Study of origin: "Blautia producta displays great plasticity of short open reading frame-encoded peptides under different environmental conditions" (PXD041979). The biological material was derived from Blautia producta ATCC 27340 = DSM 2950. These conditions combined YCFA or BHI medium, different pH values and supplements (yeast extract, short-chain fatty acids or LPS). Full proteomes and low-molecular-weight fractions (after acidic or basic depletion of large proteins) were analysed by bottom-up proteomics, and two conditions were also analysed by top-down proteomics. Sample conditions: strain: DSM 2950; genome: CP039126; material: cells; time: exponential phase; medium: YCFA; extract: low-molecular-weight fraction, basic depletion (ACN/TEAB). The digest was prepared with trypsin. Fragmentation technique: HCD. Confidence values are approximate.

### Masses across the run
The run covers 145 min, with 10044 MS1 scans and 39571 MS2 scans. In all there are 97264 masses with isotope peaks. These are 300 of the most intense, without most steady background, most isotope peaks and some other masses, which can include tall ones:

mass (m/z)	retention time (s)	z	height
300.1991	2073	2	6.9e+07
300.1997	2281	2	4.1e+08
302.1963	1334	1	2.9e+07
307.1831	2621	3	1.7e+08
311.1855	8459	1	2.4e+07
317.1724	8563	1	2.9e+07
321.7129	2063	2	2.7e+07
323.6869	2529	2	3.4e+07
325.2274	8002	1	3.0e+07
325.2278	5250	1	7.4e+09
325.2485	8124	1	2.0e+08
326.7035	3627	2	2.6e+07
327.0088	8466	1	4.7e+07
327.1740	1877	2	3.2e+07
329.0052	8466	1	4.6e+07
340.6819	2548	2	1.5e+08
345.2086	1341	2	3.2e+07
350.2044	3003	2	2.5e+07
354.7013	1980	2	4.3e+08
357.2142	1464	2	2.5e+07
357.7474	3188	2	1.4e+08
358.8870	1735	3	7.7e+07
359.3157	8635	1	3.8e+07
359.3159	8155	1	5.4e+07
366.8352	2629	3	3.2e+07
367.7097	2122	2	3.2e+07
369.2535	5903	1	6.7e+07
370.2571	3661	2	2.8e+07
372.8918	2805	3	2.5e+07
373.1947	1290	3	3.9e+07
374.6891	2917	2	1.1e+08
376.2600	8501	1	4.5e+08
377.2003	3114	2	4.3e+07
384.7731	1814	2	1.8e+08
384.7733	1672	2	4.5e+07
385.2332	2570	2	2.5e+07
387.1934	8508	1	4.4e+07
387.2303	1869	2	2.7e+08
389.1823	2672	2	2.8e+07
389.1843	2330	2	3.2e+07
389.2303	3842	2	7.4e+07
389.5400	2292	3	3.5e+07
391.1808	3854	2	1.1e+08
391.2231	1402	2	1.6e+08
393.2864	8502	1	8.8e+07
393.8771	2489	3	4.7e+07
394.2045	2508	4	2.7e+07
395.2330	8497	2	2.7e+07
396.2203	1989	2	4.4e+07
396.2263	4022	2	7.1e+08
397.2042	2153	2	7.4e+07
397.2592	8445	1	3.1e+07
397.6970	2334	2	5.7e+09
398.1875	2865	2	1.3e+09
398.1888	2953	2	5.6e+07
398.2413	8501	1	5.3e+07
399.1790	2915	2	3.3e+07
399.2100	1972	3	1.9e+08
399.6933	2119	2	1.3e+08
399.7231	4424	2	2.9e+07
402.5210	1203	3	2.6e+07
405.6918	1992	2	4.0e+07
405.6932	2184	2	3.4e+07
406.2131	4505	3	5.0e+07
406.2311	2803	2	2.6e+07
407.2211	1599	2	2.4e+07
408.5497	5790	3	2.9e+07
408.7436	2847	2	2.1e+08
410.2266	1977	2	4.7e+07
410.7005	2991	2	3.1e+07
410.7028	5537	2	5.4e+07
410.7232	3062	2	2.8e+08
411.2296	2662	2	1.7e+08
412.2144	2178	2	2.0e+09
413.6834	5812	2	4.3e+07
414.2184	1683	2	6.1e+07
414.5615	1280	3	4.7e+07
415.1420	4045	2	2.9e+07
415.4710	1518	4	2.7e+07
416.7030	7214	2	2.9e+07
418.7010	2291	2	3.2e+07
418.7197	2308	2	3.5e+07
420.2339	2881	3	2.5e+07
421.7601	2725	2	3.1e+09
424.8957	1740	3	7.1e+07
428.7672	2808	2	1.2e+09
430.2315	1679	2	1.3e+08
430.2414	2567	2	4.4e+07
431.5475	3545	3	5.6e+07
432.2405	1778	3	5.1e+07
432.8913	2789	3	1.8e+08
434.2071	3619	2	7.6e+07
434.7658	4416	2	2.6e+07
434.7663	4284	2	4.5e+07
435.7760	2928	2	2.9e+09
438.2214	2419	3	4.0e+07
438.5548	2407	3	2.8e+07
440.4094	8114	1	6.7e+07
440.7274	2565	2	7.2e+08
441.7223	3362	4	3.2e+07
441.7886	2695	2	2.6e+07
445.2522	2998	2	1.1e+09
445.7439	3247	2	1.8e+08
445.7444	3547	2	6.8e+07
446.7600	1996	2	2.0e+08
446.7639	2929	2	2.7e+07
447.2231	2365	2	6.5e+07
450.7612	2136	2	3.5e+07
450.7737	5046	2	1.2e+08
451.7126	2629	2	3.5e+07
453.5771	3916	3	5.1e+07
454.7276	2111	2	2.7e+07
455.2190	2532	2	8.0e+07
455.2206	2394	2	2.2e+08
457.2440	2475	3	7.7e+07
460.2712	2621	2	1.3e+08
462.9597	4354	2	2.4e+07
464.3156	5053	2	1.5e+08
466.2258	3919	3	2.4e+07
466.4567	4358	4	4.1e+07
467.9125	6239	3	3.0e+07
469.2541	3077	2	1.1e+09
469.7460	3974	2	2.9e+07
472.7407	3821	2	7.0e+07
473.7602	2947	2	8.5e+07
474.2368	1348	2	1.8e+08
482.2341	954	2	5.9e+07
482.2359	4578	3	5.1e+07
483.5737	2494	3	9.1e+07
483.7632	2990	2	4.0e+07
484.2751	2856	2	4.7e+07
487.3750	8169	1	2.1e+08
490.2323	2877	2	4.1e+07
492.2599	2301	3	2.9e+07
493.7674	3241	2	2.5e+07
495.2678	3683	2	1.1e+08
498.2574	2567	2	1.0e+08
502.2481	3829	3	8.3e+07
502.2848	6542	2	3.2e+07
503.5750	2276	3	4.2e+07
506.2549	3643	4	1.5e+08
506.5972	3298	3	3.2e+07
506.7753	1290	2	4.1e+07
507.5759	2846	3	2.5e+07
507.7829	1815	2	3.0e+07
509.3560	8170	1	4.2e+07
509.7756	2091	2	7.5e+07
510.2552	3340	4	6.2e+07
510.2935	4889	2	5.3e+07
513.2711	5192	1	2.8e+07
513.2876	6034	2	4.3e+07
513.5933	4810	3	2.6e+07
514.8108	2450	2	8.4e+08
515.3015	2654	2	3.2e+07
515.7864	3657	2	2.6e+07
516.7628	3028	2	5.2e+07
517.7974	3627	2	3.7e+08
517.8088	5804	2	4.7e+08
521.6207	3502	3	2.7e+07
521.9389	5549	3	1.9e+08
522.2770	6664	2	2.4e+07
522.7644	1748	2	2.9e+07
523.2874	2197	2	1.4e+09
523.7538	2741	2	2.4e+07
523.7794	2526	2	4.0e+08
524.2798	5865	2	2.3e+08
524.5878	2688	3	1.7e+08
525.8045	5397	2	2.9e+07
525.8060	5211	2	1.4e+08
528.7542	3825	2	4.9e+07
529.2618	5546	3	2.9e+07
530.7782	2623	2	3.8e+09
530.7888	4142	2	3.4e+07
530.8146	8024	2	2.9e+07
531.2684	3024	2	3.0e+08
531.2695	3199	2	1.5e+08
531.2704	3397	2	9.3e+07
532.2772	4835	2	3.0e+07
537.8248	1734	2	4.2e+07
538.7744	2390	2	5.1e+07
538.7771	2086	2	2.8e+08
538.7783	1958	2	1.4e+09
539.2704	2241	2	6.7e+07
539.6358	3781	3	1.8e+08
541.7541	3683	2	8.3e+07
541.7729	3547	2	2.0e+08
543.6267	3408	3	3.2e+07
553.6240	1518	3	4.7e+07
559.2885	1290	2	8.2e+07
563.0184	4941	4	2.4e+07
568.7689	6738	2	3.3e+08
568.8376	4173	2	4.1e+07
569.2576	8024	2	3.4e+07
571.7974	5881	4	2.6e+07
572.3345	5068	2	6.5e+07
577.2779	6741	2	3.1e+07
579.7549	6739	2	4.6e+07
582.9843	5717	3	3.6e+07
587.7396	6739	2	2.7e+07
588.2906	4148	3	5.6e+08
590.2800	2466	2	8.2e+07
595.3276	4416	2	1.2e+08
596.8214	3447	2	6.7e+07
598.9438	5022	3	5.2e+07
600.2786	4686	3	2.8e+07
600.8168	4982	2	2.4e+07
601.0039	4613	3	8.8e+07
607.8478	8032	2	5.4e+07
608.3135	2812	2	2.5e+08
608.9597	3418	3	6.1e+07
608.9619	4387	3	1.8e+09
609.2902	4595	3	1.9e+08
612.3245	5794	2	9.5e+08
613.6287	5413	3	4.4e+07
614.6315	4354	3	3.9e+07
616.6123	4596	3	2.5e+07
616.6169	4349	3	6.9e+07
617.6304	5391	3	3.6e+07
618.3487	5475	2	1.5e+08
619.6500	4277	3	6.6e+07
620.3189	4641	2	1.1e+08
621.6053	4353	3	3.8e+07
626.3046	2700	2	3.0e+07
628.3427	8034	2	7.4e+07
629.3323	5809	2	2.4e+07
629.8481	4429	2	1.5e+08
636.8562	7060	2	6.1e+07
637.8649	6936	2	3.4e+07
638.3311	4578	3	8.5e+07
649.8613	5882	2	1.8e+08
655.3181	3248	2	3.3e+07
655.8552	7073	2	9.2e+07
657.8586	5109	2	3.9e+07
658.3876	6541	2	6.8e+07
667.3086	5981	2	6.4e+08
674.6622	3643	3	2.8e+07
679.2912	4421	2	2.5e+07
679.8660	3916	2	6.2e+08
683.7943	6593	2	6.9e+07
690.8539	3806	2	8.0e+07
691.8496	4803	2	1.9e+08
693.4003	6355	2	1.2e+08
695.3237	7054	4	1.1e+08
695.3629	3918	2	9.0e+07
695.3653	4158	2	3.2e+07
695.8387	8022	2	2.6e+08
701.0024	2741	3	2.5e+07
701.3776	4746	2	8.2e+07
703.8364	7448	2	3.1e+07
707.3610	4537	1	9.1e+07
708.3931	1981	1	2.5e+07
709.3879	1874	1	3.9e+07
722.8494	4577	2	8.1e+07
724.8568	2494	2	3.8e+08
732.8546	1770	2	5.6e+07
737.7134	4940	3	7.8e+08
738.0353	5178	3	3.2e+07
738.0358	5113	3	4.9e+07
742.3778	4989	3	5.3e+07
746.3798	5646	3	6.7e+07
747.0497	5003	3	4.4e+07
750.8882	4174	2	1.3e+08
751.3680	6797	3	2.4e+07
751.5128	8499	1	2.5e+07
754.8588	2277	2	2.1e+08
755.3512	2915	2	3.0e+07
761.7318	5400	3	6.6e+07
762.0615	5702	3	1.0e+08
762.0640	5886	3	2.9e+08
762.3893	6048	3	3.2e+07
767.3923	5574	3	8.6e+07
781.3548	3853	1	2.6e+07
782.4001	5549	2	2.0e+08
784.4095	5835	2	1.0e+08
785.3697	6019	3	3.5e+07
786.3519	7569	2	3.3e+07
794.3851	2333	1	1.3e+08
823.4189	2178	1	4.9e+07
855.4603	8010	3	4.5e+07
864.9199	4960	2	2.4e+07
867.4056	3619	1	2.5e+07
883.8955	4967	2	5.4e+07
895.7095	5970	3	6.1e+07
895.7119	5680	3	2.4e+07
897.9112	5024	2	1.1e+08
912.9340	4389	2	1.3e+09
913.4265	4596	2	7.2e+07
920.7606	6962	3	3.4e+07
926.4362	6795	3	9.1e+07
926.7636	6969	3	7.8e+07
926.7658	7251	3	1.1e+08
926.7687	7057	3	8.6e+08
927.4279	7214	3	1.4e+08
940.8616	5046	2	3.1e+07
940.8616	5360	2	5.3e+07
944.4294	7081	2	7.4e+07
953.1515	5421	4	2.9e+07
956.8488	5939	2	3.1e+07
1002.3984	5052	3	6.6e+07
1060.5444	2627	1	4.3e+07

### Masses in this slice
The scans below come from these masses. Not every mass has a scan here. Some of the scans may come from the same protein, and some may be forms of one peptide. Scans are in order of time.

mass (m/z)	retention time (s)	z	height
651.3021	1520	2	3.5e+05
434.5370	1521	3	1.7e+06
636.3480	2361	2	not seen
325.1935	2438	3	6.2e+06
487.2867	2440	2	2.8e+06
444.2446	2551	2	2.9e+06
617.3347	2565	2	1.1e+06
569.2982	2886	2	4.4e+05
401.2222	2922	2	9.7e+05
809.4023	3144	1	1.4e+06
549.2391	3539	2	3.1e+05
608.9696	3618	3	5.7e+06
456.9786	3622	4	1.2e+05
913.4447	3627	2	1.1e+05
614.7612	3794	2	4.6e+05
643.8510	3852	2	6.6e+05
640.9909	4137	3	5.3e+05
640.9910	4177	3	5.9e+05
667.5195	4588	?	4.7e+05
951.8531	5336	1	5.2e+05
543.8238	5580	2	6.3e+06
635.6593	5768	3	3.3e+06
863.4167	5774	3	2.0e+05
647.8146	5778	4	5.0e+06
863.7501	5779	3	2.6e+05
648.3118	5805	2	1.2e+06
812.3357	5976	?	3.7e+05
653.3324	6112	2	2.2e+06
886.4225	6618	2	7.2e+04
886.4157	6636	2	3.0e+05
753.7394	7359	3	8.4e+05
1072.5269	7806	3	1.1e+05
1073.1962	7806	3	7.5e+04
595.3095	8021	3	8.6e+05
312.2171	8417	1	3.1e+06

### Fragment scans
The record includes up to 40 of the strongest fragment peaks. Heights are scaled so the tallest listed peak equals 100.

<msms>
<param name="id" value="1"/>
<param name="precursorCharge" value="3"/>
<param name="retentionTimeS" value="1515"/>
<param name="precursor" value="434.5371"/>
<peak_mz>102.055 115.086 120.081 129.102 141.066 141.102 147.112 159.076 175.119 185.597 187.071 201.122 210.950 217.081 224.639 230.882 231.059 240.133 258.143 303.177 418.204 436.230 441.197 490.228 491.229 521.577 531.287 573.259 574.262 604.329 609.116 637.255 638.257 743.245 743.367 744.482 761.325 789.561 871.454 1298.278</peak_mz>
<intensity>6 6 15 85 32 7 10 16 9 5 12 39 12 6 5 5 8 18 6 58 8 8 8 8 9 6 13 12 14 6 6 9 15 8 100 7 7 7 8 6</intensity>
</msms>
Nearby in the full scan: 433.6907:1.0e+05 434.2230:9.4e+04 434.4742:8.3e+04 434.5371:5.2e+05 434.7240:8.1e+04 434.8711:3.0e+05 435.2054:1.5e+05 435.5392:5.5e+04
Leading candidate: ADDEKPDIDQR (confidence 99%)
From: PTS transporter subunit EIIA (GXM18_13175, A0ABX6JC24)
Identified fragments:
  102.055 imm(E)
  159.076 a2
  175.119 y1
  187.071 b2
  303.177 y2
  418.204 y3
  436.230 y7 2+
  441.197 int(PDID)
  531.287 y4
  743.367 y6
  871.454 y7

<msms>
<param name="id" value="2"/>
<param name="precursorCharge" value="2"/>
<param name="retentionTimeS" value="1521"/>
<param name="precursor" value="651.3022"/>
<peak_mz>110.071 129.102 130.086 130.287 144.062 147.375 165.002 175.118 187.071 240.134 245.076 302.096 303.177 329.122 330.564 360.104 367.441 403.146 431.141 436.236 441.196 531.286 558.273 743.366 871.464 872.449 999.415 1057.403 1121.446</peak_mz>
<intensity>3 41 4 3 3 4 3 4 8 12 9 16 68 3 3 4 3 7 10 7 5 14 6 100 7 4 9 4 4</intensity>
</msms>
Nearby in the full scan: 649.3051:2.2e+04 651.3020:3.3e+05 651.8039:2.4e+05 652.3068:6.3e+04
Same neutral mass as scan 1, at another charge and at about the same time. The peaks in common include scan 1's b2, y1, y2, y4, y6, y7 and y7 2+.
Leading candidate: ADDEKPDIDQR (confidence 99%)
From: PTS transporter subunit EIIA (GXM18_13175, A0ABX6JC24)
Identified fragments:
  175.118 y1
  187.071 b2
  245.076 int(DE)
  302.096 b3
  303.177 y2
  360.104 int(DDE)
  403.146 a4
  431.141 b4
  436.236 y7 2+
  441.196 int(PDID)
  531.286 y4
  558.273 y9 2+
  743.366 y6
  871.464 y7
  999.415 b9

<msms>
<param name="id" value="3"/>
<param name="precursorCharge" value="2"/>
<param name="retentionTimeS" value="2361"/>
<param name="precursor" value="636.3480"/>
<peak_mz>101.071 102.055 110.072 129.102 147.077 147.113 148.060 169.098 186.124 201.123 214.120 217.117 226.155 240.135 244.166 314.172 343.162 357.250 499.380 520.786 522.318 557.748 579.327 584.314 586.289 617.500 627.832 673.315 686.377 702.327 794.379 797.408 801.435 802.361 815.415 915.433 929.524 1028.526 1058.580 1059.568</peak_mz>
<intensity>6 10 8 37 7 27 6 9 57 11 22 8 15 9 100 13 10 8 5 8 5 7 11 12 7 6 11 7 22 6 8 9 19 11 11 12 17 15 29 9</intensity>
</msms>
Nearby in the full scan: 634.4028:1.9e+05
Leading candidate: NVEKDSELLPK (confidence 99%)
From: Acetyl-CoA decarbonylase/synthase complex subunit delta (GXM18_01135, A0ABX6J655)
Identified fragments:
  102.055 imm(E)
  129.102 y1-H2O
  147.113 y1
  186.124 a2
  214.120 b2
  226.155 y2-H2O
  244.166 y2
  343.162 b3
  357.250 y3
  520.786 y9-H2O 2+
  579.327 y10 2+
  586.289 b5
  627.832 precursor-NH3 2+
  673.315 b6
  801.435 y7
  802.361 b7
  915.433 b8
  929.524 y8
  1028.526 b9
  1058.580 y9

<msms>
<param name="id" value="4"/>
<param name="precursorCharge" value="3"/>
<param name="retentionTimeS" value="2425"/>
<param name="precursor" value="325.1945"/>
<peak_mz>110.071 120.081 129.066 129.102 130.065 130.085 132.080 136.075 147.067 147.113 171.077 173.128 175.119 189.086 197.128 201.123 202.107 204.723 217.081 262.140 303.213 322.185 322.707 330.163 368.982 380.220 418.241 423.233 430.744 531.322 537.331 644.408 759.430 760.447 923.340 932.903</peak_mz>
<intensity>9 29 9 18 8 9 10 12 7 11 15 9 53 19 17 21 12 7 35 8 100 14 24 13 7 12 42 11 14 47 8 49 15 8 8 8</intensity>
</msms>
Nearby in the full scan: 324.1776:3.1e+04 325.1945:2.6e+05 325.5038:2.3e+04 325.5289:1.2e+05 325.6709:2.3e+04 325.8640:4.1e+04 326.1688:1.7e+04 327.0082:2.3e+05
Leading candidate: ITDLLDKR (confidence 99%)
From: PTS transporter subunit EIIA (GXM18_13175, A0ABX6JC24)
Identified fragments:
  175.119 y1
  189.086 int(TD-CO)
  197.128 b2-H2O
  217.081 int(TD)
  303.213 y2
  322.707 y5 2+
  330.163 b3
  380.220 y6 2+
  418.241 y3
  430.744 y7 2+
  531.322 y4
  644.408 y5
  759.430 y6

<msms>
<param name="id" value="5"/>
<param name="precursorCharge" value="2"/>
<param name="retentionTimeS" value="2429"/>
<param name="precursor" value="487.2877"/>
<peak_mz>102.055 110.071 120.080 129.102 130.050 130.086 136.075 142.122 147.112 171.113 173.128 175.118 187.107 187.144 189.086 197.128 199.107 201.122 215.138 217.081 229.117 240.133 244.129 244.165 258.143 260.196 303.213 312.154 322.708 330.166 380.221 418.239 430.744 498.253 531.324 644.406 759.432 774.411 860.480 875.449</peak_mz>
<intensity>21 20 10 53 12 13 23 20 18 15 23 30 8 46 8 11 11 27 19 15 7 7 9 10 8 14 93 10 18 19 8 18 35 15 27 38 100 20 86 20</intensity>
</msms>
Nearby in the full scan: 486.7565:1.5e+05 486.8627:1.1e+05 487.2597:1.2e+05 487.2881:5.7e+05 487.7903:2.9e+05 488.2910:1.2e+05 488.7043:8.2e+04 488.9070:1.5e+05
Same neutral mass as scan 4, in a different charge state and at about the same time. Recurring here: scan 4's y2, y3, y4, y5, y5 2+, y6, y6 2+ and y7 2+.
Leading candidate: ITDLLDKR (confidence 99%)
From: PTS transporter subunit EIIA (GXM18_13175, A0ABX6JC24)
Identified fragments:
  175.118 y1
  187.144 a2
  189.086 int(TD-CO)
  197.128 b2-H2O
  201.122 int(DL-CO)
  215.138 b2
  217.081 int(TD)
  229.117 int(DL)
  244.129 int(DK)
  303.213 y2
  312.154 b3-H2O
  322.708 y5 2+
  330.166 b3
  380.221 y6 2+
  418.239 y3
  430.744 y7 2+
  531.324 y4
  644.406 y5
  759.432 y6
  860.480 y7

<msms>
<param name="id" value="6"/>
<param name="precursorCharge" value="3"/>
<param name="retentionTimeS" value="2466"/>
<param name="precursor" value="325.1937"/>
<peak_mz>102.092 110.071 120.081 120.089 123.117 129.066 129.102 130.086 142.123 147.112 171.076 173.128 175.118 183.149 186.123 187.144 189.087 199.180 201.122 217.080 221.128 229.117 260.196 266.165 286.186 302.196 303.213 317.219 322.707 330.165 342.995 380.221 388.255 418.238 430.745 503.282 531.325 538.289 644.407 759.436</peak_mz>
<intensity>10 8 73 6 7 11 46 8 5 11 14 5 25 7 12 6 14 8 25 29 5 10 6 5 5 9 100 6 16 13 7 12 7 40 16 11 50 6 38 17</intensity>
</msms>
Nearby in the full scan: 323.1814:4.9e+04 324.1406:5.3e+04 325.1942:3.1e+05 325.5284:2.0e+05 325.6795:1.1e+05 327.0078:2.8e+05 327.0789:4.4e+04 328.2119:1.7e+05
Same neutral mass as scan 5, in a different charge state. Shared peaks include that scan's y2, y3, y4, y5, y5 2+, y6, y6 2+ and y7 2+.
Leading candidate: ITDLLDKR (confidence 99%)
From: PTS transporter subunit EIIA (GXM18_13175, A0ABX6JC24)
Identified fragments:
  175.118 y1
  187.144 a2
  189.087 int(TD-CO)
  201.122 int(DL-CO)
  217.080 int(TD)
  229.117 int(DL)
  266.165 y4 2+
  286.186 y2-NH3
  303.213 y2
  322.707 y5 2+
  330.165 b3
  380.221 y6 2+
  418.238 y3
  430.745 y7 2+
  531.325 y4
  644.407 y5
  759.436 y6

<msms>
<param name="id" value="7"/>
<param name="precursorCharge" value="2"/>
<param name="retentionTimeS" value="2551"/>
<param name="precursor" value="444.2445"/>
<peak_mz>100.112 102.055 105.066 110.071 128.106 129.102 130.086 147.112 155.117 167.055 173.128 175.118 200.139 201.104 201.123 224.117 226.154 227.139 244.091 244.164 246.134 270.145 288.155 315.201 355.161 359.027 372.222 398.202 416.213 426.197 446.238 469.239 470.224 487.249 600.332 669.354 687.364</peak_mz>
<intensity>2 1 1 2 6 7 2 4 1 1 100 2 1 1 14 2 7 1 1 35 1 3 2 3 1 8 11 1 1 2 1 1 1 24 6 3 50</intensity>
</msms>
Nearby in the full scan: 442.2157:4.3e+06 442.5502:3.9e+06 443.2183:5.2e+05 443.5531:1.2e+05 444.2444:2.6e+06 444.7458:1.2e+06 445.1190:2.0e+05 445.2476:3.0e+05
Leading candidate: SISLN[+0.9840]GAPK (confidence 99%)
From: PTS transporter subunit EIIA (GXM18_13175, A0ABX6JC24)
Identified fragments:
  129.102 y1-H2O
  130.086 y1-NH3
  147.112 y1
  173.128 a2
  201.123 b2
  226.154 y2-H2O
  227.139 y2-NH3
  244.091 int(N[+0.9840]GA)
  244.164 y2
  270.145 b3-H2O
  288.155 b3
  315.201 y3
  372.222 y4
  470.224 y5-NH3
  487.249 y5
  600.332 y6
  669.354 y7-H2O
  687.364 y7

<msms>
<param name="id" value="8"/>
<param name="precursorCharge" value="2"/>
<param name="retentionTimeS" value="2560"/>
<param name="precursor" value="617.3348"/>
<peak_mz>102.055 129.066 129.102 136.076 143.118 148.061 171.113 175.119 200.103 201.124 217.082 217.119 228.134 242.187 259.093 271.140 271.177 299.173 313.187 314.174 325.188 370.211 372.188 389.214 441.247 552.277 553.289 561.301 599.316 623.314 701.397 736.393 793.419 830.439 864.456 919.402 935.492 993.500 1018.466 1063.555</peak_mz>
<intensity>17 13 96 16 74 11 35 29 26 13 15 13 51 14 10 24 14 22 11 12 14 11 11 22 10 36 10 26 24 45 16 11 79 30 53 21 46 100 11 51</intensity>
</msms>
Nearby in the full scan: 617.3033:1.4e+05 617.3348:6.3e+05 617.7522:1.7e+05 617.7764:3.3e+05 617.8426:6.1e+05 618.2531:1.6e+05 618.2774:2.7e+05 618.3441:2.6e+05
Leading candidate: AVGAAAGLAYNQK (confidence 99%)
From: Acetyl-CoA decarbonylase/synthase complex subunit delta (GXM18_01135, A0ABX6J655)
Identified fragments:
  129.066 int(GA)
  129.102 y1-H2O
  136.076 imm(Y)
  143.118 a2
  171.113 b2
  200.103 int(GAA)
  228.134 b3
  271.140 int(GAAA)
  271.177 a4
  299.173 b4
  313.187 int(AAGL)
  370.211 b5
  372.188 y3-NH3
  389.214 y3
  441.247 b6
  552.277 y4
  623.314 y5
  736.393 y6
  793.419 y7
  864.456 y8
  935.492 y9
  1063.555 y11

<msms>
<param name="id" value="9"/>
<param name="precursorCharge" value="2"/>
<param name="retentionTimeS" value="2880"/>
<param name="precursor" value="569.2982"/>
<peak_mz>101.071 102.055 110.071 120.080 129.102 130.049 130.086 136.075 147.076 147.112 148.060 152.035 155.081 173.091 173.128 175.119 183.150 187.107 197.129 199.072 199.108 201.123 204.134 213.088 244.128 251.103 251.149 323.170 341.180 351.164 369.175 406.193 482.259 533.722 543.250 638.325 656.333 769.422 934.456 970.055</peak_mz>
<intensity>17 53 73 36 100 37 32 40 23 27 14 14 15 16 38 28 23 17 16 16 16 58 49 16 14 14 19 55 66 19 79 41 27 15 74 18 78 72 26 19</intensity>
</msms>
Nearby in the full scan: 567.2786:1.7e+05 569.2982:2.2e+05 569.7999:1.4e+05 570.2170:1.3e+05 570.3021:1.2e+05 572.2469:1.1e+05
Leading candidate: [-17.0265]-QGTVILHSDGK (confidence 99%)
From: MBL fold metallo-hydrolase (GXM18_12000, A0ABX6JGC5)
Identified fragments:
  101.071 imm(Q)
  110.071 imm(H)
  129.102 y1-H2O
  130.086 y1-NH3
  147.112 y1
  152.035 b2-NH3
  173.128 int(TV-CO)
  187.107 y2-NH3
  201.123 int(TV)
  204.134 y2
  251.149 int(LH)
  341.180 a4
  351.164 b4-H2O
  369.175 b4
  406.193 y4
  482.259 b5
  543.250 y5
  638.325 y6-H2O
  656.333 y6
  769.422 y7
  934.456 b9

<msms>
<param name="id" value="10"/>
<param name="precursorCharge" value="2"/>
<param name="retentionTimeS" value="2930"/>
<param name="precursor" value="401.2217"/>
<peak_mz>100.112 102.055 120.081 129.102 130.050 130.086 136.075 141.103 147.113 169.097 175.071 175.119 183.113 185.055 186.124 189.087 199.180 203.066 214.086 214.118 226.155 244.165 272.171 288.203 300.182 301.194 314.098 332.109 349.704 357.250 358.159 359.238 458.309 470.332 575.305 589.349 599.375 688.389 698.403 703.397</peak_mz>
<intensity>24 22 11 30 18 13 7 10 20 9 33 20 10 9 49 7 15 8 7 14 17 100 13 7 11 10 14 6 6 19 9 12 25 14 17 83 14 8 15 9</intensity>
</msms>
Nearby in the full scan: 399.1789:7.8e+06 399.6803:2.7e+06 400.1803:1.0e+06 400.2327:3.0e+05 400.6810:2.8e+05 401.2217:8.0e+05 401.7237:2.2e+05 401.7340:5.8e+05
Compared with scan 3, this peptide measures about 470.25 Da lighter. The peaks in common include that scan's y1, y2 and y3. Shifted by that mass: that scan's b6 to 203.066 (b2 here), b7 to 332.109 (b3 here).
Leading candidate: DSELLPK (confidence 99%)
From: Acetyl-CoA decarbonylase/synthase complex subunit delta (GXM18_01135, A0ABX6J655)
Identified fragments:
  102.055 imm(E)
  129.102 y1-H2O
  130.086 y1-NH3
  147.113 y1
  175.071 a2
  185.055 b2-H2O
  203.066 b2
  226.155 y2-H2O
  244.165 y2
  314.098 b3-H2O
  332.109 b3
  357.250 y3
  470.332 y4
  599.375 y5

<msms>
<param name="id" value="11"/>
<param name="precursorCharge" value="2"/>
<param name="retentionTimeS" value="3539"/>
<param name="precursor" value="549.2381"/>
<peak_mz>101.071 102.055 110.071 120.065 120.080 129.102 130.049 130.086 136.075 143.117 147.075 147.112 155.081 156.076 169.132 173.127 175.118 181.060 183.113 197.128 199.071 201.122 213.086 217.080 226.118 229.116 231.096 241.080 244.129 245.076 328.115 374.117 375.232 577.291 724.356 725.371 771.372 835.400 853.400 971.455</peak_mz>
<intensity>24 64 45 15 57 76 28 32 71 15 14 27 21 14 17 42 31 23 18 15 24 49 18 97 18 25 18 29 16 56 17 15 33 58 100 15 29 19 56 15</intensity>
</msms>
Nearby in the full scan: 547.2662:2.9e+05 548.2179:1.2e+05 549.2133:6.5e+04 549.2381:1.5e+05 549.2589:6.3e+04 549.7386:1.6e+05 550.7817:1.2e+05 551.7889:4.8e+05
Leading candidate: DEEFSDSLR (confidence 99%)
From: PTS transporter subunit EIIA (GXM18_13175, A0ABX6JC24)
Identified fragments:
  102.055 imm(E)
  120.080 imm(F)
  175.118 y1
  217.080 a2
  245.076 b2
  374.117 b3
  375.232 y3
  577.291 y5
  724.356 y6
  853.400 y7

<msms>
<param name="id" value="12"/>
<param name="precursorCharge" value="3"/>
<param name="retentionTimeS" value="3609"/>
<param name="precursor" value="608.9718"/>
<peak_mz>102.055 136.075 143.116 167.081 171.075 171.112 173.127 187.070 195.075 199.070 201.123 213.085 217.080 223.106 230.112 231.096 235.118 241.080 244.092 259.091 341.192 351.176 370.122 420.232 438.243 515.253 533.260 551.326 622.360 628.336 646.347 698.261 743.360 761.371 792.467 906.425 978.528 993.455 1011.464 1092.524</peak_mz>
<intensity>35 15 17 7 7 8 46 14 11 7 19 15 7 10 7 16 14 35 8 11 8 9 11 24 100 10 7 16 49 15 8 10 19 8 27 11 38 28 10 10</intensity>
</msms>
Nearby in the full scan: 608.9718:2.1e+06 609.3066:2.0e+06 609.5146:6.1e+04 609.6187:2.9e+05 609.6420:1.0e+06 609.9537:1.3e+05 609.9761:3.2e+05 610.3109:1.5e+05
Leading candidate: EEESTTGIGEGIAIPHGK (confidence 90%)
From: PTS transporter subunit EIIA (GXM18_13175, A0ABX6JC24)
Identified fragments:
  102.055 a1
  143.116 int(GI-CO)
  171.112 int(GI)
  187.070 int(GE)
  199.070 int(ES-H2O)
  217.080 int(ES)
  231.096 a2
  235.118 int(PH)
  241.080 b2-H2O
  244.092 int(GEG)
  259.091 b2
  341.192 y3
  370.122 b3-H2O
  420.232 y4-H2O
  438.243 y4
  551.326 y5
  622.360 y6
  792.467 y8
  978.528 y10

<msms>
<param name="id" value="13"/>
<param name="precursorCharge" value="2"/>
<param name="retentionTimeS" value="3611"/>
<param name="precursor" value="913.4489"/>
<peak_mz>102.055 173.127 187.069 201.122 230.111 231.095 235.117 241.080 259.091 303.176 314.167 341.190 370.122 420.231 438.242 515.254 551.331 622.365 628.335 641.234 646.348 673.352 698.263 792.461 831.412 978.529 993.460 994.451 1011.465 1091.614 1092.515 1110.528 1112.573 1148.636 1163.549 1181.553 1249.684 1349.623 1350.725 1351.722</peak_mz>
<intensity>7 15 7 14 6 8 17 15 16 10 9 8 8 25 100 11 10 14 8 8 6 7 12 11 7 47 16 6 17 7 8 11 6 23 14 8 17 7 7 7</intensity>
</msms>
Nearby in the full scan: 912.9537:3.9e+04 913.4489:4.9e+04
Leading candidate: EEESTTGIGEGIAIPHGK selected as M+1 (confidence 99%)
From: PTS transporter subunit EIIA (GXM18_13175, A0ABX6JC24)
Identified fragments:
  102.055 a1
  187.069 int(GE)
  231.095 a2
  235.117 int(PH)
  241.080 b2-H2O
  259.091 b2
  341.190 y3
  370.122 b3-H2O
  420.231 y4-H2O
  438.242 y4
  551.331 y5
  622.365 y6
  792.461 y8
  978.529 y10
  1091.614 y11
  1148.636 y12
  1249.684 y13
  1350.725 y14
  1351.722 y14 M+1

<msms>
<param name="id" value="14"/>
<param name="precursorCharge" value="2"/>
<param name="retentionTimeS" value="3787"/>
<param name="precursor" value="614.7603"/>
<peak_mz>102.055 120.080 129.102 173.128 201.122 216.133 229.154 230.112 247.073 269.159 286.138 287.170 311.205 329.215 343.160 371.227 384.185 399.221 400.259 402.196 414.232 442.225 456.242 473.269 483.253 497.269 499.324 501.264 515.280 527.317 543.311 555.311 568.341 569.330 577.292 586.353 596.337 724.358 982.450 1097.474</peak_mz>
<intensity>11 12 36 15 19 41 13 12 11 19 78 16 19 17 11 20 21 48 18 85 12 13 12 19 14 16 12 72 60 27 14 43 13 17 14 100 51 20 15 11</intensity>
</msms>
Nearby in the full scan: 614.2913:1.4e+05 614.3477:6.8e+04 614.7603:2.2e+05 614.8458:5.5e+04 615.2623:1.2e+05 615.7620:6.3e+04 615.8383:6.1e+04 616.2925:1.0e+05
Leading candidate: MDEEFSDSLR (confidence 75%)
From: PTS transporter subunit EIIA (GXM18_13175, A0ABX6JC24), if the peptide is right
Identified fragments:
  102.055 imm(E)
  120.080 imm(F)
  247.073 b2
  577.292 y5
  724.358 y6
  982.450 y8
  1097.474 y9

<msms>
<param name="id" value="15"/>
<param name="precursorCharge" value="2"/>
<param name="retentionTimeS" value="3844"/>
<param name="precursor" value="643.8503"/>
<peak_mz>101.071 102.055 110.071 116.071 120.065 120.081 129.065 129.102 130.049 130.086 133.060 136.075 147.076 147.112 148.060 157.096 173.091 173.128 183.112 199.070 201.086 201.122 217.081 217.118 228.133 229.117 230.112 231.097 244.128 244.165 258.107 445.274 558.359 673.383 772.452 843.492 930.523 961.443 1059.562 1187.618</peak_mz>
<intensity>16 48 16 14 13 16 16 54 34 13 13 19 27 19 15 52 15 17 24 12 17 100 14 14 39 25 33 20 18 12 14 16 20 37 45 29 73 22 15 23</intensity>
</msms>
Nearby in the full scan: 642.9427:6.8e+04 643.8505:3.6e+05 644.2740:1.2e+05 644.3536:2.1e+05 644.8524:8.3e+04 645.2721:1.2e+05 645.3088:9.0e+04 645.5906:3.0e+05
Leading candidate: VGAESAVDINLAK (confidence 99%)
From: Acetyl-CoA decarbonylase/synthase complex subunit delta (GXM18_01135, A0ABX6J655)
Identified fragments:
  101.071 int(GA-CO)
  102.055 imm(E)
  129.065 int(GA)
  129.102 a2
  130.086 y1-NH3
  147.112 y1
  157.096 b2
  173.091 int(AE-CO)
  199.070 int(ES-H2O)
  201.086 int(AE)
  201.122 y2-NH3
  217.081 int(ES)
  228.133 b3
  229.117 int(DI)
  258.107 int(GAE)
  445.274 y4
  558.359 y5
  673.383 y6
  772.452 y7
  843.492 y8
  930.523 y9
  1059.562 y10
  1187.618 y12

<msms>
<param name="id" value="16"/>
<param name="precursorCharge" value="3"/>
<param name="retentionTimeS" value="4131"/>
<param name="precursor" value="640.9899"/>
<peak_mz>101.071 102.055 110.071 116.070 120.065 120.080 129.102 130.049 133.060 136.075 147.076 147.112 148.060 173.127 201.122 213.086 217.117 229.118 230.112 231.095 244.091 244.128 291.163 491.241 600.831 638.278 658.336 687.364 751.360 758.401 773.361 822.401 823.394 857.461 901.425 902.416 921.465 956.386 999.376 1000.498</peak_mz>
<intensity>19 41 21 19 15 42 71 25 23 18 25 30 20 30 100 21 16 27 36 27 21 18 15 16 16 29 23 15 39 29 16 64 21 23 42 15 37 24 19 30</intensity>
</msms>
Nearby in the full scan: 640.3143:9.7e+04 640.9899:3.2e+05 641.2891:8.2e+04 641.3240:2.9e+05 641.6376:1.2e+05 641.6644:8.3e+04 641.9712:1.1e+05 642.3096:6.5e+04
Leading candidate: SKEEALDQVVALM[+15.9949]AESGK (confidence 99%)
From: PTS transporter subunit EIIA (GXM18_13175, A0ABX6JC24)
Identified fragments:
  101.071 imm(Q)
  102.055 imm(E)
  129.102 y1-H2O
  147.112 y1
  291.163 y3
  491.241 y5
  638.278 y6
  658.336 b6
  687.364 y7-CH4SO
  751.360 y7
  758.401 y8-CH4SO
  773.361 b7
  822.401 y8
  901.425 b8
  921.465 y9
  1000.498 b9

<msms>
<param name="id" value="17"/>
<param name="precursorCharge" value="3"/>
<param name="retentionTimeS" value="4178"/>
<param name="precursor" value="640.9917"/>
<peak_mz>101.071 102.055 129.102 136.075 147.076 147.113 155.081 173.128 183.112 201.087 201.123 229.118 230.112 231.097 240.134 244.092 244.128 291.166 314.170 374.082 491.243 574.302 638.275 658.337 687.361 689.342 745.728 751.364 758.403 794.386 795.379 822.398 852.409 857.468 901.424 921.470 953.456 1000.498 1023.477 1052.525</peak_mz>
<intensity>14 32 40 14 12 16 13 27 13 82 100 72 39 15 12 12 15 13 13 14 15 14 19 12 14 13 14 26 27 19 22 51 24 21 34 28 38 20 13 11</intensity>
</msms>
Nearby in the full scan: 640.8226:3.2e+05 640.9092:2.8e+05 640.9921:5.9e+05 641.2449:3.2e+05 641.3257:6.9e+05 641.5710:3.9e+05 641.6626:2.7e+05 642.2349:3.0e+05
The same precursor as scan 16. Shared peaks include that scan's b9, y1, y3, y5, y6, y7, y8 and y9.
Leading candidate: SKEEALDQVVALM[+15.9949]AESGK (confidence 99%)
From: PTS transporter subunit EIIA (GXM18_13175, A0ABX6JC24)
Identified fragments:
  101.071 imm(Q)
  102.055 imm(E)
  129.102 y1-H2O
  147.113 y1
  291.166 y3
  314.170 int(EAL)
  491.243 y5
  638.275 y6
  658.337 b6
  687.361 y7-CH4SO
  751.364 y7
  758.403 y8-CH4SO
  822.398 y8
  857.468 y9-CH4SO
  901.424 b8
  921.470 y9
  1000.498 b9

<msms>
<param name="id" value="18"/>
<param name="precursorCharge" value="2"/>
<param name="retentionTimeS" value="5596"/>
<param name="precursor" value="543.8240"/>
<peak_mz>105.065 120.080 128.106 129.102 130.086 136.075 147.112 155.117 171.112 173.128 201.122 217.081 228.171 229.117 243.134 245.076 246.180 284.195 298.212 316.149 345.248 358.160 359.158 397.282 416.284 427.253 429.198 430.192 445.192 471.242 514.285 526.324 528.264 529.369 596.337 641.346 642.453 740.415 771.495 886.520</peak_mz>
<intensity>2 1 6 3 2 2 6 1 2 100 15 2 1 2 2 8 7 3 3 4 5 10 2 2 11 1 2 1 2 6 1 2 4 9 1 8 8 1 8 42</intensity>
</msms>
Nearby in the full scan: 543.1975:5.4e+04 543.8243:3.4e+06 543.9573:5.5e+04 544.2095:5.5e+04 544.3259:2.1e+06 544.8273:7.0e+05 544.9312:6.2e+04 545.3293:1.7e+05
Leading candidate: SIDELIAVVK (confidence 99%)
From: Acetyl-CoA decarbonylase/synthase complex subunit delta (GXM18_01135, A0ABX6J655)
Identified fragments:
  129.102 y1-H2O
  130.086 y1-NH3
  147.112 y1
  171.112 int(AV)
  173.128 a2
  201.122 b2
  217.081 int(DE-CO)
  228.171 y2-H2O
  229.117 int(ID)
  243.134 int(EL)
  245.076 int(DE)
  246.180 y2
  284.195 int(IAV)
  298.212 int(LIA)
  316.149 b3
  345.248 y3
  358.160 int(IDE)
  397.282 int(LIAV)
  416.284 y4
  427.253 int(ELIA)
  445.192 b4
  471.242 int(IDEL)
  529.369 y5
  642.453 y6
  771.495 y7
  886.520 y8

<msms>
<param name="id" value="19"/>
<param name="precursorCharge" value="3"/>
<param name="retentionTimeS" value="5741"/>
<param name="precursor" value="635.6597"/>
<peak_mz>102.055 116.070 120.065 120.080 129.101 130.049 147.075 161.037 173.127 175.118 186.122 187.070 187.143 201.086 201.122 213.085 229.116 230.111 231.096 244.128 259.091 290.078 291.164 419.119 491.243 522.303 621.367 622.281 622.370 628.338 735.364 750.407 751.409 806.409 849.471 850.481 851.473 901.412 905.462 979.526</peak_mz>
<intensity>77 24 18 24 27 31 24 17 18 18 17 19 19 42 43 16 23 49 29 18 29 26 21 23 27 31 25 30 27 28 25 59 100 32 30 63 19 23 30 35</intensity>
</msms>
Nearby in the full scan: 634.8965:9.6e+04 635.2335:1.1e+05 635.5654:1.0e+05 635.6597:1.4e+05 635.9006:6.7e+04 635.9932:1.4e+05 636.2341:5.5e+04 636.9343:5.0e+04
Compared with scan 16, this peptide measures about 15.99 Da lighter. The peaks in common include scan 16's b8, y3 and y5. Shifted by that mass: scan 16's y6 to 622.281, y7 to 735.364, y8 to 806.409, y9 to 905.462.
Leading candidate: SKEEALDQVVALMAESGK (confidence 90%)
From: PTS transporter subunit EIIA (GXM18_13175, A0ABX6JC24)
Identified fragments:
  102.055 imm(E)
  129.101 y1-H2O
  186.122 y2-H2O
  291.164 y3
  491.243 y5
  622.281 y6
  735.364 y7
  806.409 y8
  901.412 b8
  905.462 y9

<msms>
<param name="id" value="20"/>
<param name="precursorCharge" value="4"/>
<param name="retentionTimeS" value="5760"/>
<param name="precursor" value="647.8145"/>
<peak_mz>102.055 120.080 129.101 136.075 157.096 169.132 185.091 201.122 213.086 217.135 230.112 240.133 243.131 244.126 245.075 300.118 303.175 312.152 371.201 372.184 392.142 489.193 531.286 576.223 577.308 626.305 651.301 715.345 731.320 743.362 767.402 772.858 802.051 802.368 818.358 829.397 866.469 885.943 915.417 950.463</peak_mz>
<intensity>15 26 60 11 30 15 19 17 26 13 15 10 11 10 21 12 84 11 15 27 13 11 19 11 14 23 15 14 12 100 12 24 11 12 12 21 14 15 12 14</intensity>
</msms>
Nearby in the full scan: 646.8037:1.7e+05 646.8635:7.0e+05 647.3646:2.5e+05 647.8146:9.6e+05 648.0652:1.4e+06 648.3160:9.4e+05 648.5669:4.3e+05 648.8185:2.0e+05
Compared with scan 2, the neutral mass is about 1286.64 Da heavier. The peaks in common include that scan's y2, y4 and y6.
Leading candidate: SPDEFLEIIDKADDEKPDIDQR (confidence 99%)
From: PTS transporter subunit EIIA (GXM18_13175, A0ABX6JC24)
Identified fragments:
  102.055 imm(E)
  120.080 imm(F)
  157.096 a2
  185.091 b2
  213.086 int(PD)
  243.131 int(LE)
  244.126 int(DK)
  245.075 int(DE)
  300.118 b3
  303.175 y2
  372.184 y6 2+
  392.142 int(DEF)
  489.193 int(PDEF)
  531.286 y4
  576.223 b5
  651.301 y11 2+
  715.345 y12 2+
  731.320 int(PDEFLE)
  743.362 y6
  772.858 y13 2+
  802.051 y20 3+
  818.358 b7
  829.397 y14 2+
  885.943 y15 2+
  950.463 y16 2+

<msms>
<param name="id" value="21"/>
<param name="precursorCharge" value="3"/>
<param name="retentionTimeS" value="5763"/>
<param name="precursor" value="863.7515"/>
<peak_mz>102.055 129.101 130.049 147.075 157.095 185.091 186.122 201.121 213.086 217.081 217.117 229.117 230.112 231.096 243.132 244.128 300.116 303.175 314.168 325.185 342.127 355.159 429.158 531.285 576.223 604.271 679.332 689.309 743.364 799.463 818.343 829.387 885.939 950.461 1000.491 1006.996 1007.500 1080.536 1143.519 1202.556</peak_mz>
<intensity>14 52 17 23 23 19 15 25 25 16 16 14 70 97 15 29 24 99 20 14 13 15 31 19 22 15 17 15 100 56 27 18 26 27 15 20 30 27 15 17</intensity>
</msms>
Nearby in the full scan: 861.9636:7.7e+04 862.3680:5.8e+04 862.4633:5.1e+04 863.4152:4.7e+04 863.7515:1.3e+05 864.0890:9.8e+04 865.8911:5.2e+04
Leading candidate: SPDEFLEIIDKADDEKPDIDQR selected as M+1 (confidence 90%)
From: PTS transporter subunit EIIA (GXM18_13175, A0ABX6JC24)
Identified fragments:
  102.055 imm(E)
  157.095 a2
  185.091 b2
  201.121 int(ID-CO)
  213.086 int(PD)
  229.117 int(ID)
  243.132 int(LE)
  244.128 int(DK)
  300.116 b3
  303.175 y2
  342.127 int(PDE)
  429.158 b4
  531.285 y4
  576.223 b5
  689.309 b6
  743.364 y6
  818.343 b7
  829.387 y14 2+
  885.939 y15 2+
  950.461 y16 2+
  1000.491 y8
  1006.996 y17 2+
  1007.500 y17 2+ M+1
  1080.536 y18 2+
  1143.519 b20 2+
  1202.556 y20 2+

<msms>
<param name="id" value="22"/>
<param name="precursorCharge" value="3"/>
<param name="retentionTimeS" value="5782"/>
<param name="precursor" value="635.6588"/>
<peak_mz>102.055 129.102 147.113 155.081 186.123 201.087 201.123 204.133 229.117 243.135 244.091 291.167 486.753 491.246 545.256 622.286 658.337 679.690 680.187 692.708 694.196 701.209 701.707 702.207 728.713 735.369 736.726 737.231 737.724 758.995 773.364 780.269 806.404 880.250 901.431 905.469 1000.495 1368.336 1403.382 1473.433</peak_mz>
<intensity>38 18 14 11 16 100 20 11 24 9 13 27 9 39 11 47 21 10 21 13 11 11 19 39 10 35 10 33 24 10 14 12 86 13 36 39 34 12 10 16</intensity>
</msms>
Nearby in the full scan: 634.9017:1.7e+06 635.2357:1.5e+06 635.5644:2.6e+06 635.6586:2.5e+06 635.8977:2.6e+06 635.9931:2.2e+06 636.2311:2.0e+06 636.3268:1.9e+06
The same precursor as scan 19. Shared peaks include that scan's b8, y3, y5, y6, y7, y8 and y9.
Leading candidate: SKEEALDQVVALMAESGK (confidence 99%)
From: PTS transporter subunit EIIA (GXM18_13175, A0ABX6JC24)
Identified fragments:
  102.055 imm(E)
  129.102 y1-H2O
  147.113 y1
  186.123 y2-H2O
  201.087 int(EA)
  201.123 int(LD-CO)
  204.133 y2
  229.117 int(LD)
  244.091 int(DQ)
  291.167 y3
  491.246 y5
  545.256 b5
  622.286 y6
  658.337 b6
  735.369 y7
  773.364 b7
  806.404 y8
  901.431 b8
  905.469 y9
  1000.495 b9

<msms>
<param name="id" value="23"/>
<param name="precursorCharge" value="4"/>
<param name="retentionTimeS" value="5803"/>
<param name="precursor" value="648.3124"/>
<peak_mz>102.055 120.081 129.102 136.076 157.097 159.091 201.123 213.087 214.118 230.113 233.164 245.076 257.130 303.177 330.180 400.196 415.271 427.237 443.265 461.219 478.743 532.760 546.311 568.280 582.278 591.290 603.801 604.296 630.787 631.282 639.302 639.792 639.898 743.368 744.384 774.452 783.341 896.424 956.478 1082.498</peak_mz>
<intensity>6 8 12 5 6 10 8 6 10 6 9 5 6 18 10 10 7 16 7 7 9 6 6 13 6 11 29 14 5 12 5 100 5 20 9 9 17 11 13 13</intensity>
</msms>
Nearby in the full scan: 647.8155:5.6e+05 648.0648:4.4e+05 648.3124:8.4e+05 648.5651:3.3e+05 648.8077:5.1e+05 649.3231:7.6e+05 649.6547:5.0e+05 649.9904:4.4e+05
Leading candidate: SPDEFLEIIDKADDEKPDIDQR selected as M+2 (confidence 55%)
From: PTS transporter subunit EIIA (GXM18_13175, A0ABX6JC24), if the peptide is right
Identified fragments:
  102.055 imm(E)
  120.081 imm(F)
  157.097 a2
  303.177 y2
  400.196 y3-H2O
  427.237 y7-H2O 2+
  743.368 y6

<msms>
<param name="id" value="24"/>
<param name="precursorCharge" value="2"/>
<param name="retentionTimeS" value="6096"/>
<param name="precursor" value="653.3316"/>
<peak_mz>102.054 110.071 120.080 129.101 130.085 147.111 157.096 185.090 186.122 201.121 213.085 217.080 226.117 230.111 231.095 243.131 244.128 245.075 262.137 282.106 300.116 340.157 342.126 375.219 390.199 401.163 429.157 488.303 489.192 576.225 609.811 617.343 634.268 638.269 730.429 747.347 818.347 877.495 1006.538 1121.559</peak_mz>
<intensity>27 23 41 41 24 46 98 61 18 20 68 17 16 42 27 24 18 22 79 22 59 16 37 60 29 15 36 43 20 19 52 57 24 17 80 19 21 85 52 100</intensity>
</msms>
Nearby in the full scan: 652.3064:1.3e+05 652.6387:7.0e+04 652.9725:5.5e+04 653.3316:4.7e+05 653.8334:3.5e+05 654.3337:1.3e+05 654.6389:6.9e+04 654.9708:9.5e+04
Relative to scan 20, the neutral mass is about 1282.58 Da lighter. The peaks in common include scan 20's b2, b3, b5 and b7.
Leading candidate: SPDEFLEIIDK (confidence 99%)
From: PTS transporter subunit EIIA (GXM18_13175, A0ABX6JC24)
Identified fragments:
  102.054 imm(E)
  120.080 imm(F)
  129.101 y1-H2O
  130.085 y1-NH3
  147.111 y1
  157.096 a2
  185.090 b2
  213.085 int(PD)
  217.080 int(DE-CO)
  243.131 int(LE)
  244.128 y2-H2O
  245.075 int(DE)
  262.137 y2
  282.106 b3-H2O
  300.116 b3
  342.126 int(PDE)
  375.219 y3
  390.199 int(EFL)
  401.163 a4
  429.157 b4
  488.303 y4
  489.192 int(PDEF)
  576.225 b5
  609.811 y10 2+
  617.343 y5
  730.429 y6
  818.347 b7
  877.495 y7
  1006.538 y8
  1121.559 y9

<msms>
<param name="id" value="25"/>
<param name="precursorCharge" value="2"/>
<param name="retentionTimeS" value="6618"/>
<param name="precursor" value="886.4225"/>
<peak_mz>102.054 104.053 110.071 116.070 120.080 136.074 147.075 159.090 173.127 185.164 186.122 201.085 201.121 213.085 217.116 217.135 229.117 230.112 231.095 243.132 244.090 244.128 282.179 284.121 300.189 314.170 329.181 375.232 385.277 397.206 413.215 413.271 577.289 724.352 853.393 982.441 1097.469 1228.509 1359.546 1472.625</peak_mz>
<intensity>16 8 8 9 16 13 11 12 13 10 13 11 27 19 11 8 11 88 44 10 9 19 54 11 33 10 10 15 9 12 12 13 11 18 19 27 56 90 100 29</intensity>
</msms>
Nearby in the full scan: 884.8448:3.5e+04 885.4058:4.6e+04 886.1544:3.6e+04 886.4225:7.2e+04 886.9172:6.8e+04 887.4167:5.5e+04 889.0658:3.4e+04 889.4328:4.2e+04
Compared with scan 11, the neutral mass is about 674.37 Da heavier. Shared peaks include that scan's y3, y5, y6 and y7.
Leading candidate: LSVLMMDEEFSDSLR (confidence 90%)
From: PTS transporter subunit EIIA (GXM18_13175, A0ABX6JC24)
Identified fragments:
  102.054 imm(E)
  104.053 imm(M)
  120.080 imm(F)
  173.127 a2
  201.121 b2
  282.179 b3-H2O
  300.189 b3
  375.232 y3
  385.277 a4
  413.271 b4
  577.289 y5
  724.352 y6
  853.393 y7
  982.441 y8
  1097.469 y9
  1228.509 y10
  1359.546 y11
  1472.625 y12

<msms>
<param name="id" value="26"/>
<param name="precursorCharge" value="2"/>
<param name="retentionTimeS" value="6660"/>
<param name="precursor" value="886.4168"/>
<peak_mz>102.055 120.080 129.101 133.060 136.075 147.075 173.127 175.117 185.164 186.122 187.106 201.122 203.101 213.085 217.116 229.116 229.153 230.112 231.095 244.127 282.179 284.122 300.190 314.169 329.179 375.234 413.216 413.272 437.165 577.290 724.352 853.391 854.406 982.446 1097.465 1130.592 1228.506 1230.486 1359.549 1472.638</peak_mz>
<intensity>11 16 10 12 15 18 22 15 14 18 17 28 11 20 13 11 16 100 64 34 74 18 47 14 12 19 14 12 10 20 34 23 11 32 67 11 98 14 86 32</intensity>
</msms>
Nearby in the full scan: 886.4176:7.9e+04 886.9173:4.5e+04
Same precursor as scan 25. The peaks in common include that scan's y5, y6, y7, y8, y9, y10, y11 and y12.
Leading candidate: LSVLMMDEEFSDSLR (confidence 99%)
From: PTS transporter subunit EIIA (GXM18_13175, A0ABX6JC24)
Identified fragments:
  102.055 imm(E)
  120.080 imm(F)
  173.127 a2
  175.117 y1
  187.106 int(SV)
  201.122 b2
  282.179 b3-H2O
  300.190 b3
  375.234 y3
  413.272 b4
  437.165 int(FSDS)
  577.290 y5
  724.352 y6
  853.391 y7
  982.446 y8
  1097.465 y9
  1228.506 y10
  1359.549 y11
  1472.638 y12

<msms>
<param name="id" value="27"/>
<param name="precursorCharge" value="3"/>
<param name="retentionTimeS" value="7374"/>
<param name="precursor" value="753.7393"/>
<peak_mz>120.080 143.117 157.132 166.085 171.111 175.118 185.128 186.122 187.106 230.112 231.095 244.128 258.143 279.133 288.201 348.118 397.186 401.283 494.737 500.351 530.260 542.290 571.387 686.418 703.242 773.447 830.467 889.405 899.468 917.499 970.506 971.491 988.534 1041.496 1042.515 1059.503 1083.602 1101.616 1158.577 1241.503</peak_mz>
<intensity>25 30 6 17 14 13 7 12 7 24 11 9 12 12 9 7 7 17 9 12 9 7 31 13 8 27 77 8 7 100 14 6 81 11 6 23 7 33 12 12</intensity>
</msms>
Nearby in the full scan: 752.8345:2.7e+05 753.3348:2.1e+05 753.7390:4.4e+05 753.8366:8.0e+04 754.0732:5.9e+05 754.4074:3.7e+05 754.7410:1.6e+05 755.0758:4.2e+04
Leading candidate: GISMEVQTAAAVLASGSDAVILR (confidence 99%)
From: Acetyl-CoA decarbonylase/synthase complex subunit delta (GXM18_01135, A0ABX6J655)
Identified fragments:
  143.117 a2
  157.132 int(LA-CO)
  171.111 b2
  175.118 y1
  185.128 int(LA)
  230.112 int(QT)
  244.128 int(TAA)
  258.143 b3
  288.201 y2
  348.118 int(SME)
  401.283 y3
  500.351 y4
  571.387 y5
  686.418 y6
  773.447 y7
  830.467 y8
  917.499 y9
  988.534 y10
  1041.496 b11-H2O
  1059.503 b11
  1083.602 y11-H2O
  1101.616 y11
  1158.577 b12

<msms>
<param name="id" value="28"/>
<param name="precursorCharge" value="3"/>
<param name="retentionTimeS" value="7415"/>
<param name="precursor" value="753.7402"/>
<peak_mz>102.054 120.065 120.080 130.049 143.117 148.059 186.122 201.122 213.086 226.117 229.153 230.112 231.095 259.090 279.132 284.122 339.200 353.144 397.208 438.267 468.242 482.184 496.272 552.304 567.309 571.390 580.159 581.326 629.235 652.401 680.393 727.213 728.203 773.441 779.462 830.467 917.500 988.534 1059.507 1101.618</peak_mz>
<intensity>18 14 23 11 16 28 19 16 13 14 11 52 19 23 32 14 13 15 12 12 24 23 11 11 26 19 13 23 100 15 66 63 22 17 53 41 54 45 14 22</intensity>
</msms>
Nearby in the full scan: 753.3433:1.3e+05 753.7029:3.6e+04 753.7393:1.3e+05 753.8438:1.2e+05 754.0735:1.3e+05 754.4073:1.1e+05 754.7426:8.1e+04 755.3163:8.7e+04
Same precursor as scan 27. Shared peaks include scan 27's b11, y5, y7, y8, y9, y10 and y11.
Leading candidate: GISMEVQTAAAVLASGSDAVILR (confidence 90%)
From: Acetyl-CoA decarbonylase/synthase complex subunit delta (GXM18_01135, A0ABX6J655)
Identified fragments:
  102.054 imm(E)
  143.117 a2
  571.390 y5
  773.441 y7
  830.467 y8
  917.500 y9
  988.534 y10
  1059.507 b11
  1101.618 y11

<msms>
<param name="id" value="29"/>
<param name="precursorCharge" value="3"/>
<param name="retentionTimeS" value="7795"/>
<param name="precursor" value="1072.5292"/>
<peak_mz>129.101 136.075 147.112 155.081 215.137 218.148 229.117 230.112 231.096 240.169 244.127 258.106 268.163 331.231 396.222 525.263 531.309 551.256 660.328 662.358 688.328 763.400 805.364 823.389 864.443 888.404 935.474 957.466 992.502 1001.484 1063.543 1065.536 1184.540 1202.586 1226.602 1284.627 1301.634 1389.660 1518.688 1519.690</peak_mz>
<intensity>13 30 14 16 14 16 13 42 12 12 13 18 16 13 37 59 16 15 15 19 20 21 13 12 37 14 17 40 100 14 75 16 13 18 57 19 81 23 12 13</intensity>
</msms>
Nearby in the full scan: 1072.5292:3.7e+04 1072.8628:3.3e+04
Leading candidate: VGVEISDMGLSNVPGIQEYYAGATTMAEIAK selected as M+1 (confidence 99%)
From: Acetyl-CoA decarbonylase/synthase complex subunit delta (GXM18_01135, A0ABX6J655)
Identified fragments:
  129.101 a2
  136.075 imm(Y)
  147.112 y1
  155.081 int(PG)
  218.148 y2
  229.117 int(VE)
  230.112 int(GAT)
  258.106 int(QE)
  268.163 int(PGI)
  331.231 y3
  396.222 int(PGIQ)
  525.263 int(PGIQE)
  531.309 y5
  662.358 y6
  688.328 int(PGIQEY)
  763.400 y7
  864.443 y8
  888.404 b9
  935.474 y9
  957.466 y18 2+
  992.502 y10
  1001.484 b10
  1063.543 y11
  1184.540 b12-H2O
  1202.586 b12
  1226.602 y12
  1284.627 b13-NH3
  1301.634 b13
  1389.660 y13
  1518.688 y14
  1519.690 y14 M+1

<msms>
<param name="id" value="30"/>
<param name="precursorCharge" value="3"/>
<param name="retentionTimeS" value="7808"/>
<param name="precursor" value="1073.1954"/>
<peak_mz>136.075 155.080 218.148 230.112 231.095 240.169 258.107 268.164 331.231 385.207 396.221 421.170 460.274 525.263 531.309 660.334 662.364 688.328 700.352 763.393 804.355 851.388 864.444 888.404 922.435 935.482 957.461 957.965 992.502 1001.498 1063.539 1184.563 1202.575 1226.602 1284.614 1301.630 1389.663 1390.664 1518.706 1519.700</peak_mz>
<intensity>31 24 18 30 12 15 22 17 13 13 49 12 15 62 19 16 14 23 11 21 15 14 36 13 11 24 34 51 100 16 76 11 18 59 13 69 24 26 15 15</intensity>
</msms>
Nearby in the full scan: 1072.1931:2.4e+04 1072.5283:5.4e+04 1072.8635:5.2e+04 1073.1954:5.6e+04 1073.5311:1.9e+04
Leading candidate: VGVEISDMGLSNVPGIQEYYAGATTMAEIAK selected as M+3 (confidence 98%)
From: Acetyl-CoA decarbonylase/synthase complex subunit delta (GXM18_01135, A0ABX6J655)
Identified fragments:
  136.075 imm(Y)
  155.080 int(PG)
  218.148 y2
  230.112 int(GAT)
  258.107 int(QE)
  268.164 int(PGI)
  331.231 y3
  385.207 b4
  396.221 int(PGIQ)
  421.170 int(QEY)
  460.274 y4
  525.263 int(PGIQE)
  531.309 y5
  688.328 int(PGIQEY)
  700.352 b7
  763.393 y7
  864.444 y8
  888.404 b9
  935.482 y9
  957.461 y18 2+
  957.965 y18 2+ M+1
  992.502 y10
  1001.498 b10
  1063.539 y11
  1184.563 b12-H2O
  1202.575 b12
  1226.602 y12
  1284.614 b13-NH3
  1301.630 b13
  1389.663 y13
  1390.664 y13 M+1
  1518.706 y14
  1519.700 y14 M+1

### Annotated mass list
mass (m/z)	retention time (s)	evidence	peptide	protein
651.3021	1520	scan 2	ADDEKPDIDQR	PTS transporter subunit EIIA (A0ABX6JC24)
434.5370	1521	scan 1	ADDEKPDIDQR	PTS transporter subunit EIIA (A0ABX6JC24)
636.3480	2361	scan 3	NVEKDSELLPK	Acetyl-CoA decarbonylase/synthase complex subunit delta (A0ABX6J655)
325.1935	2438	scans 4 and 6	ITDLLDKR	PTS transporter subunit EIIA (A0ABX6JC24)
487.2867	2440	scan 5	ITDLLDKR	PTS transporter subunit EIIA (A0ABX6JC24)
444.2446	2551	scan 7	SISLN[+0.9840]GAPK	PTS transporter subunit EIIA (A0ABX6JC24)
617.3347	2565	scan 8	AVGAAAGLAYNQK	Acetyl-CoA decarbonylase/synthase complex subunit delta (A0ABX6J655)
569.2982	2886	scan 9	[-17.0265]-QGTVILHSDGK	MBL fold metallo-hydrolase (A0ABX6JGC5)
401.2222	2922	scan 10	DSELLPK	Acetyl-CoA decarbonylase/synthase complex subunit delta (A0ABX6J655)
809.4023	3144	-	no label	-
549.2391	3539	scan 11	DEEFSDSLR	PTS transporter subunit EIIA (A0ABX6JC24)
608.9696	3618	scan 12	EEESTTGIGEGIAIPHGK	PTS transporter subunit EIIA (A0ABX6JC24)
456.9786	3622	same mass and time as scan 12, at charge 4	EEESTTGIGEGIAIPHGK	PTS transporter subunit EIIA (A0ABX6JC24)
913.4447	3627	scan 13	EEESTTGIGEGIAIPHGK selected as M+1	PTS transporter subunit EIIA (A0ABX6JC24)
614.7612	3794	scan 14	MDEEFSDSLR (uncertain)	PTS transporter subunit EIIA (A0ABX6JC24), if the peptide is right
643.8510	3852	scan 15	VGAESAVDINLAK	Acetyl-CoA decarbonylase/synthase complex subunit delta (A0ABX6J655)
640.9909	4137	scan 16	SKEEALDQVVALM[+15.9949]AESGK	PTS transporter subunit EIIA (A0ABX6JC24)
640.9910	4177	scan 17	SKEEALDQVVALM[+15.9949]AESGK	PTS transporter subunit EIIA (A0ABX6JC24)
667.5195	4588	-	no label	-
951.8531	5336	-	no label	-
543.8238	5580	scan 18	SIDELIAVVK	Acetyl-CoA decarbonylase/synthase complex subunit delta (A0ABX6J655)
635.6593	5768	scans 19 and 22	SKEEALDQVVALMAESGK	PTS transporter subunit EIIA (A0ABX6JC24)
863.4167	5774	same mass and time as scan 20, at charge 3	SPDEFLEIIDKADDEKPDIDQR	PTS transporter subunit EIIA (A0ABX6JC24)
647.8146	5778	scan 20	SPDEFLEIIDKADDEKPDIDQR	PTS transporter subunit EIIA (A0ABX6JC24)
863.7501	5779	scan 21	SPDEFLEIIDKADDEKPDIDQR selected as M+1	PTS transporter subunit EIIA (A0ABX6JC24)
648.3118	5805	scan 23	SPDEFLEIIDKADDEKPDIDQR selected as M+2 (uncertain)	PTS transporter subunit EIIA (A0ABX6JC24), if the peptide is right
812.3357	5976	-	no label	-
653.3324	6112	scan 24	SPDEFLEIIDK	PTS transporter subunit EIIA (A0ABX6JC24)
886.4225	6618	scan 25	LSVLMMDEEFSDSLR	PTS transporter subunit EIIA (A0ABX6JC24)
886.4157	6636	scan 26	LSVLMMDEEFSDSLR	PTS transporter subunit EIIA (A0ABX6JC24)
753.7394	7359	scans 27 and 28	GISMEVQTAAAVLASGSDAVILR	Acetyl-CoA decarbonylase/synthase complex subunit delta (A0ABX6J655)
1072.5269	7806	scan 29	VGVEISDMGLSNVPGIQEYYAGATTMAEIAK selected as M+1	Acetyl-CoA decarbonylase/synthase complex subunit delta (A0ABX6J655)
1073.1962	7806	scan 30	VGVEISDMGLSNVPGIQEYYAGATTMAEIAK selected as M+3	Acetyl-CoA decarbonylase/synthase complex subunit delta (A0ABX6J655)
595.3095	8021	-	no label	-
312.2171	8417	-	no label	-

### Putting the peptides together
- Scans 1, 2, 4, 5, 6, 7, 11, 12, 13, 16, 17, 19, 20, 21, 22, 24, 25 and 26: 9 peptides of PTS transporter subunit EIIA (GXM18_13175, A0ABX6JC24). These scans cover residues 3-37, 52-69, 120-134 and 138-159 of its 637 residues. Scans 14 and 23 may belong here too.
- Scans 3, 8, 10, 15, 18, 27, 28, 29 and 30: 7 peptides of Acetyl-CoA decarbonylase/synthase complex subunit delta (GXM18_01135, A0ABX6J655). These scans cover residues 49-79, 105-114, 131-141, 163-188 and 274-296 of its 312 residues.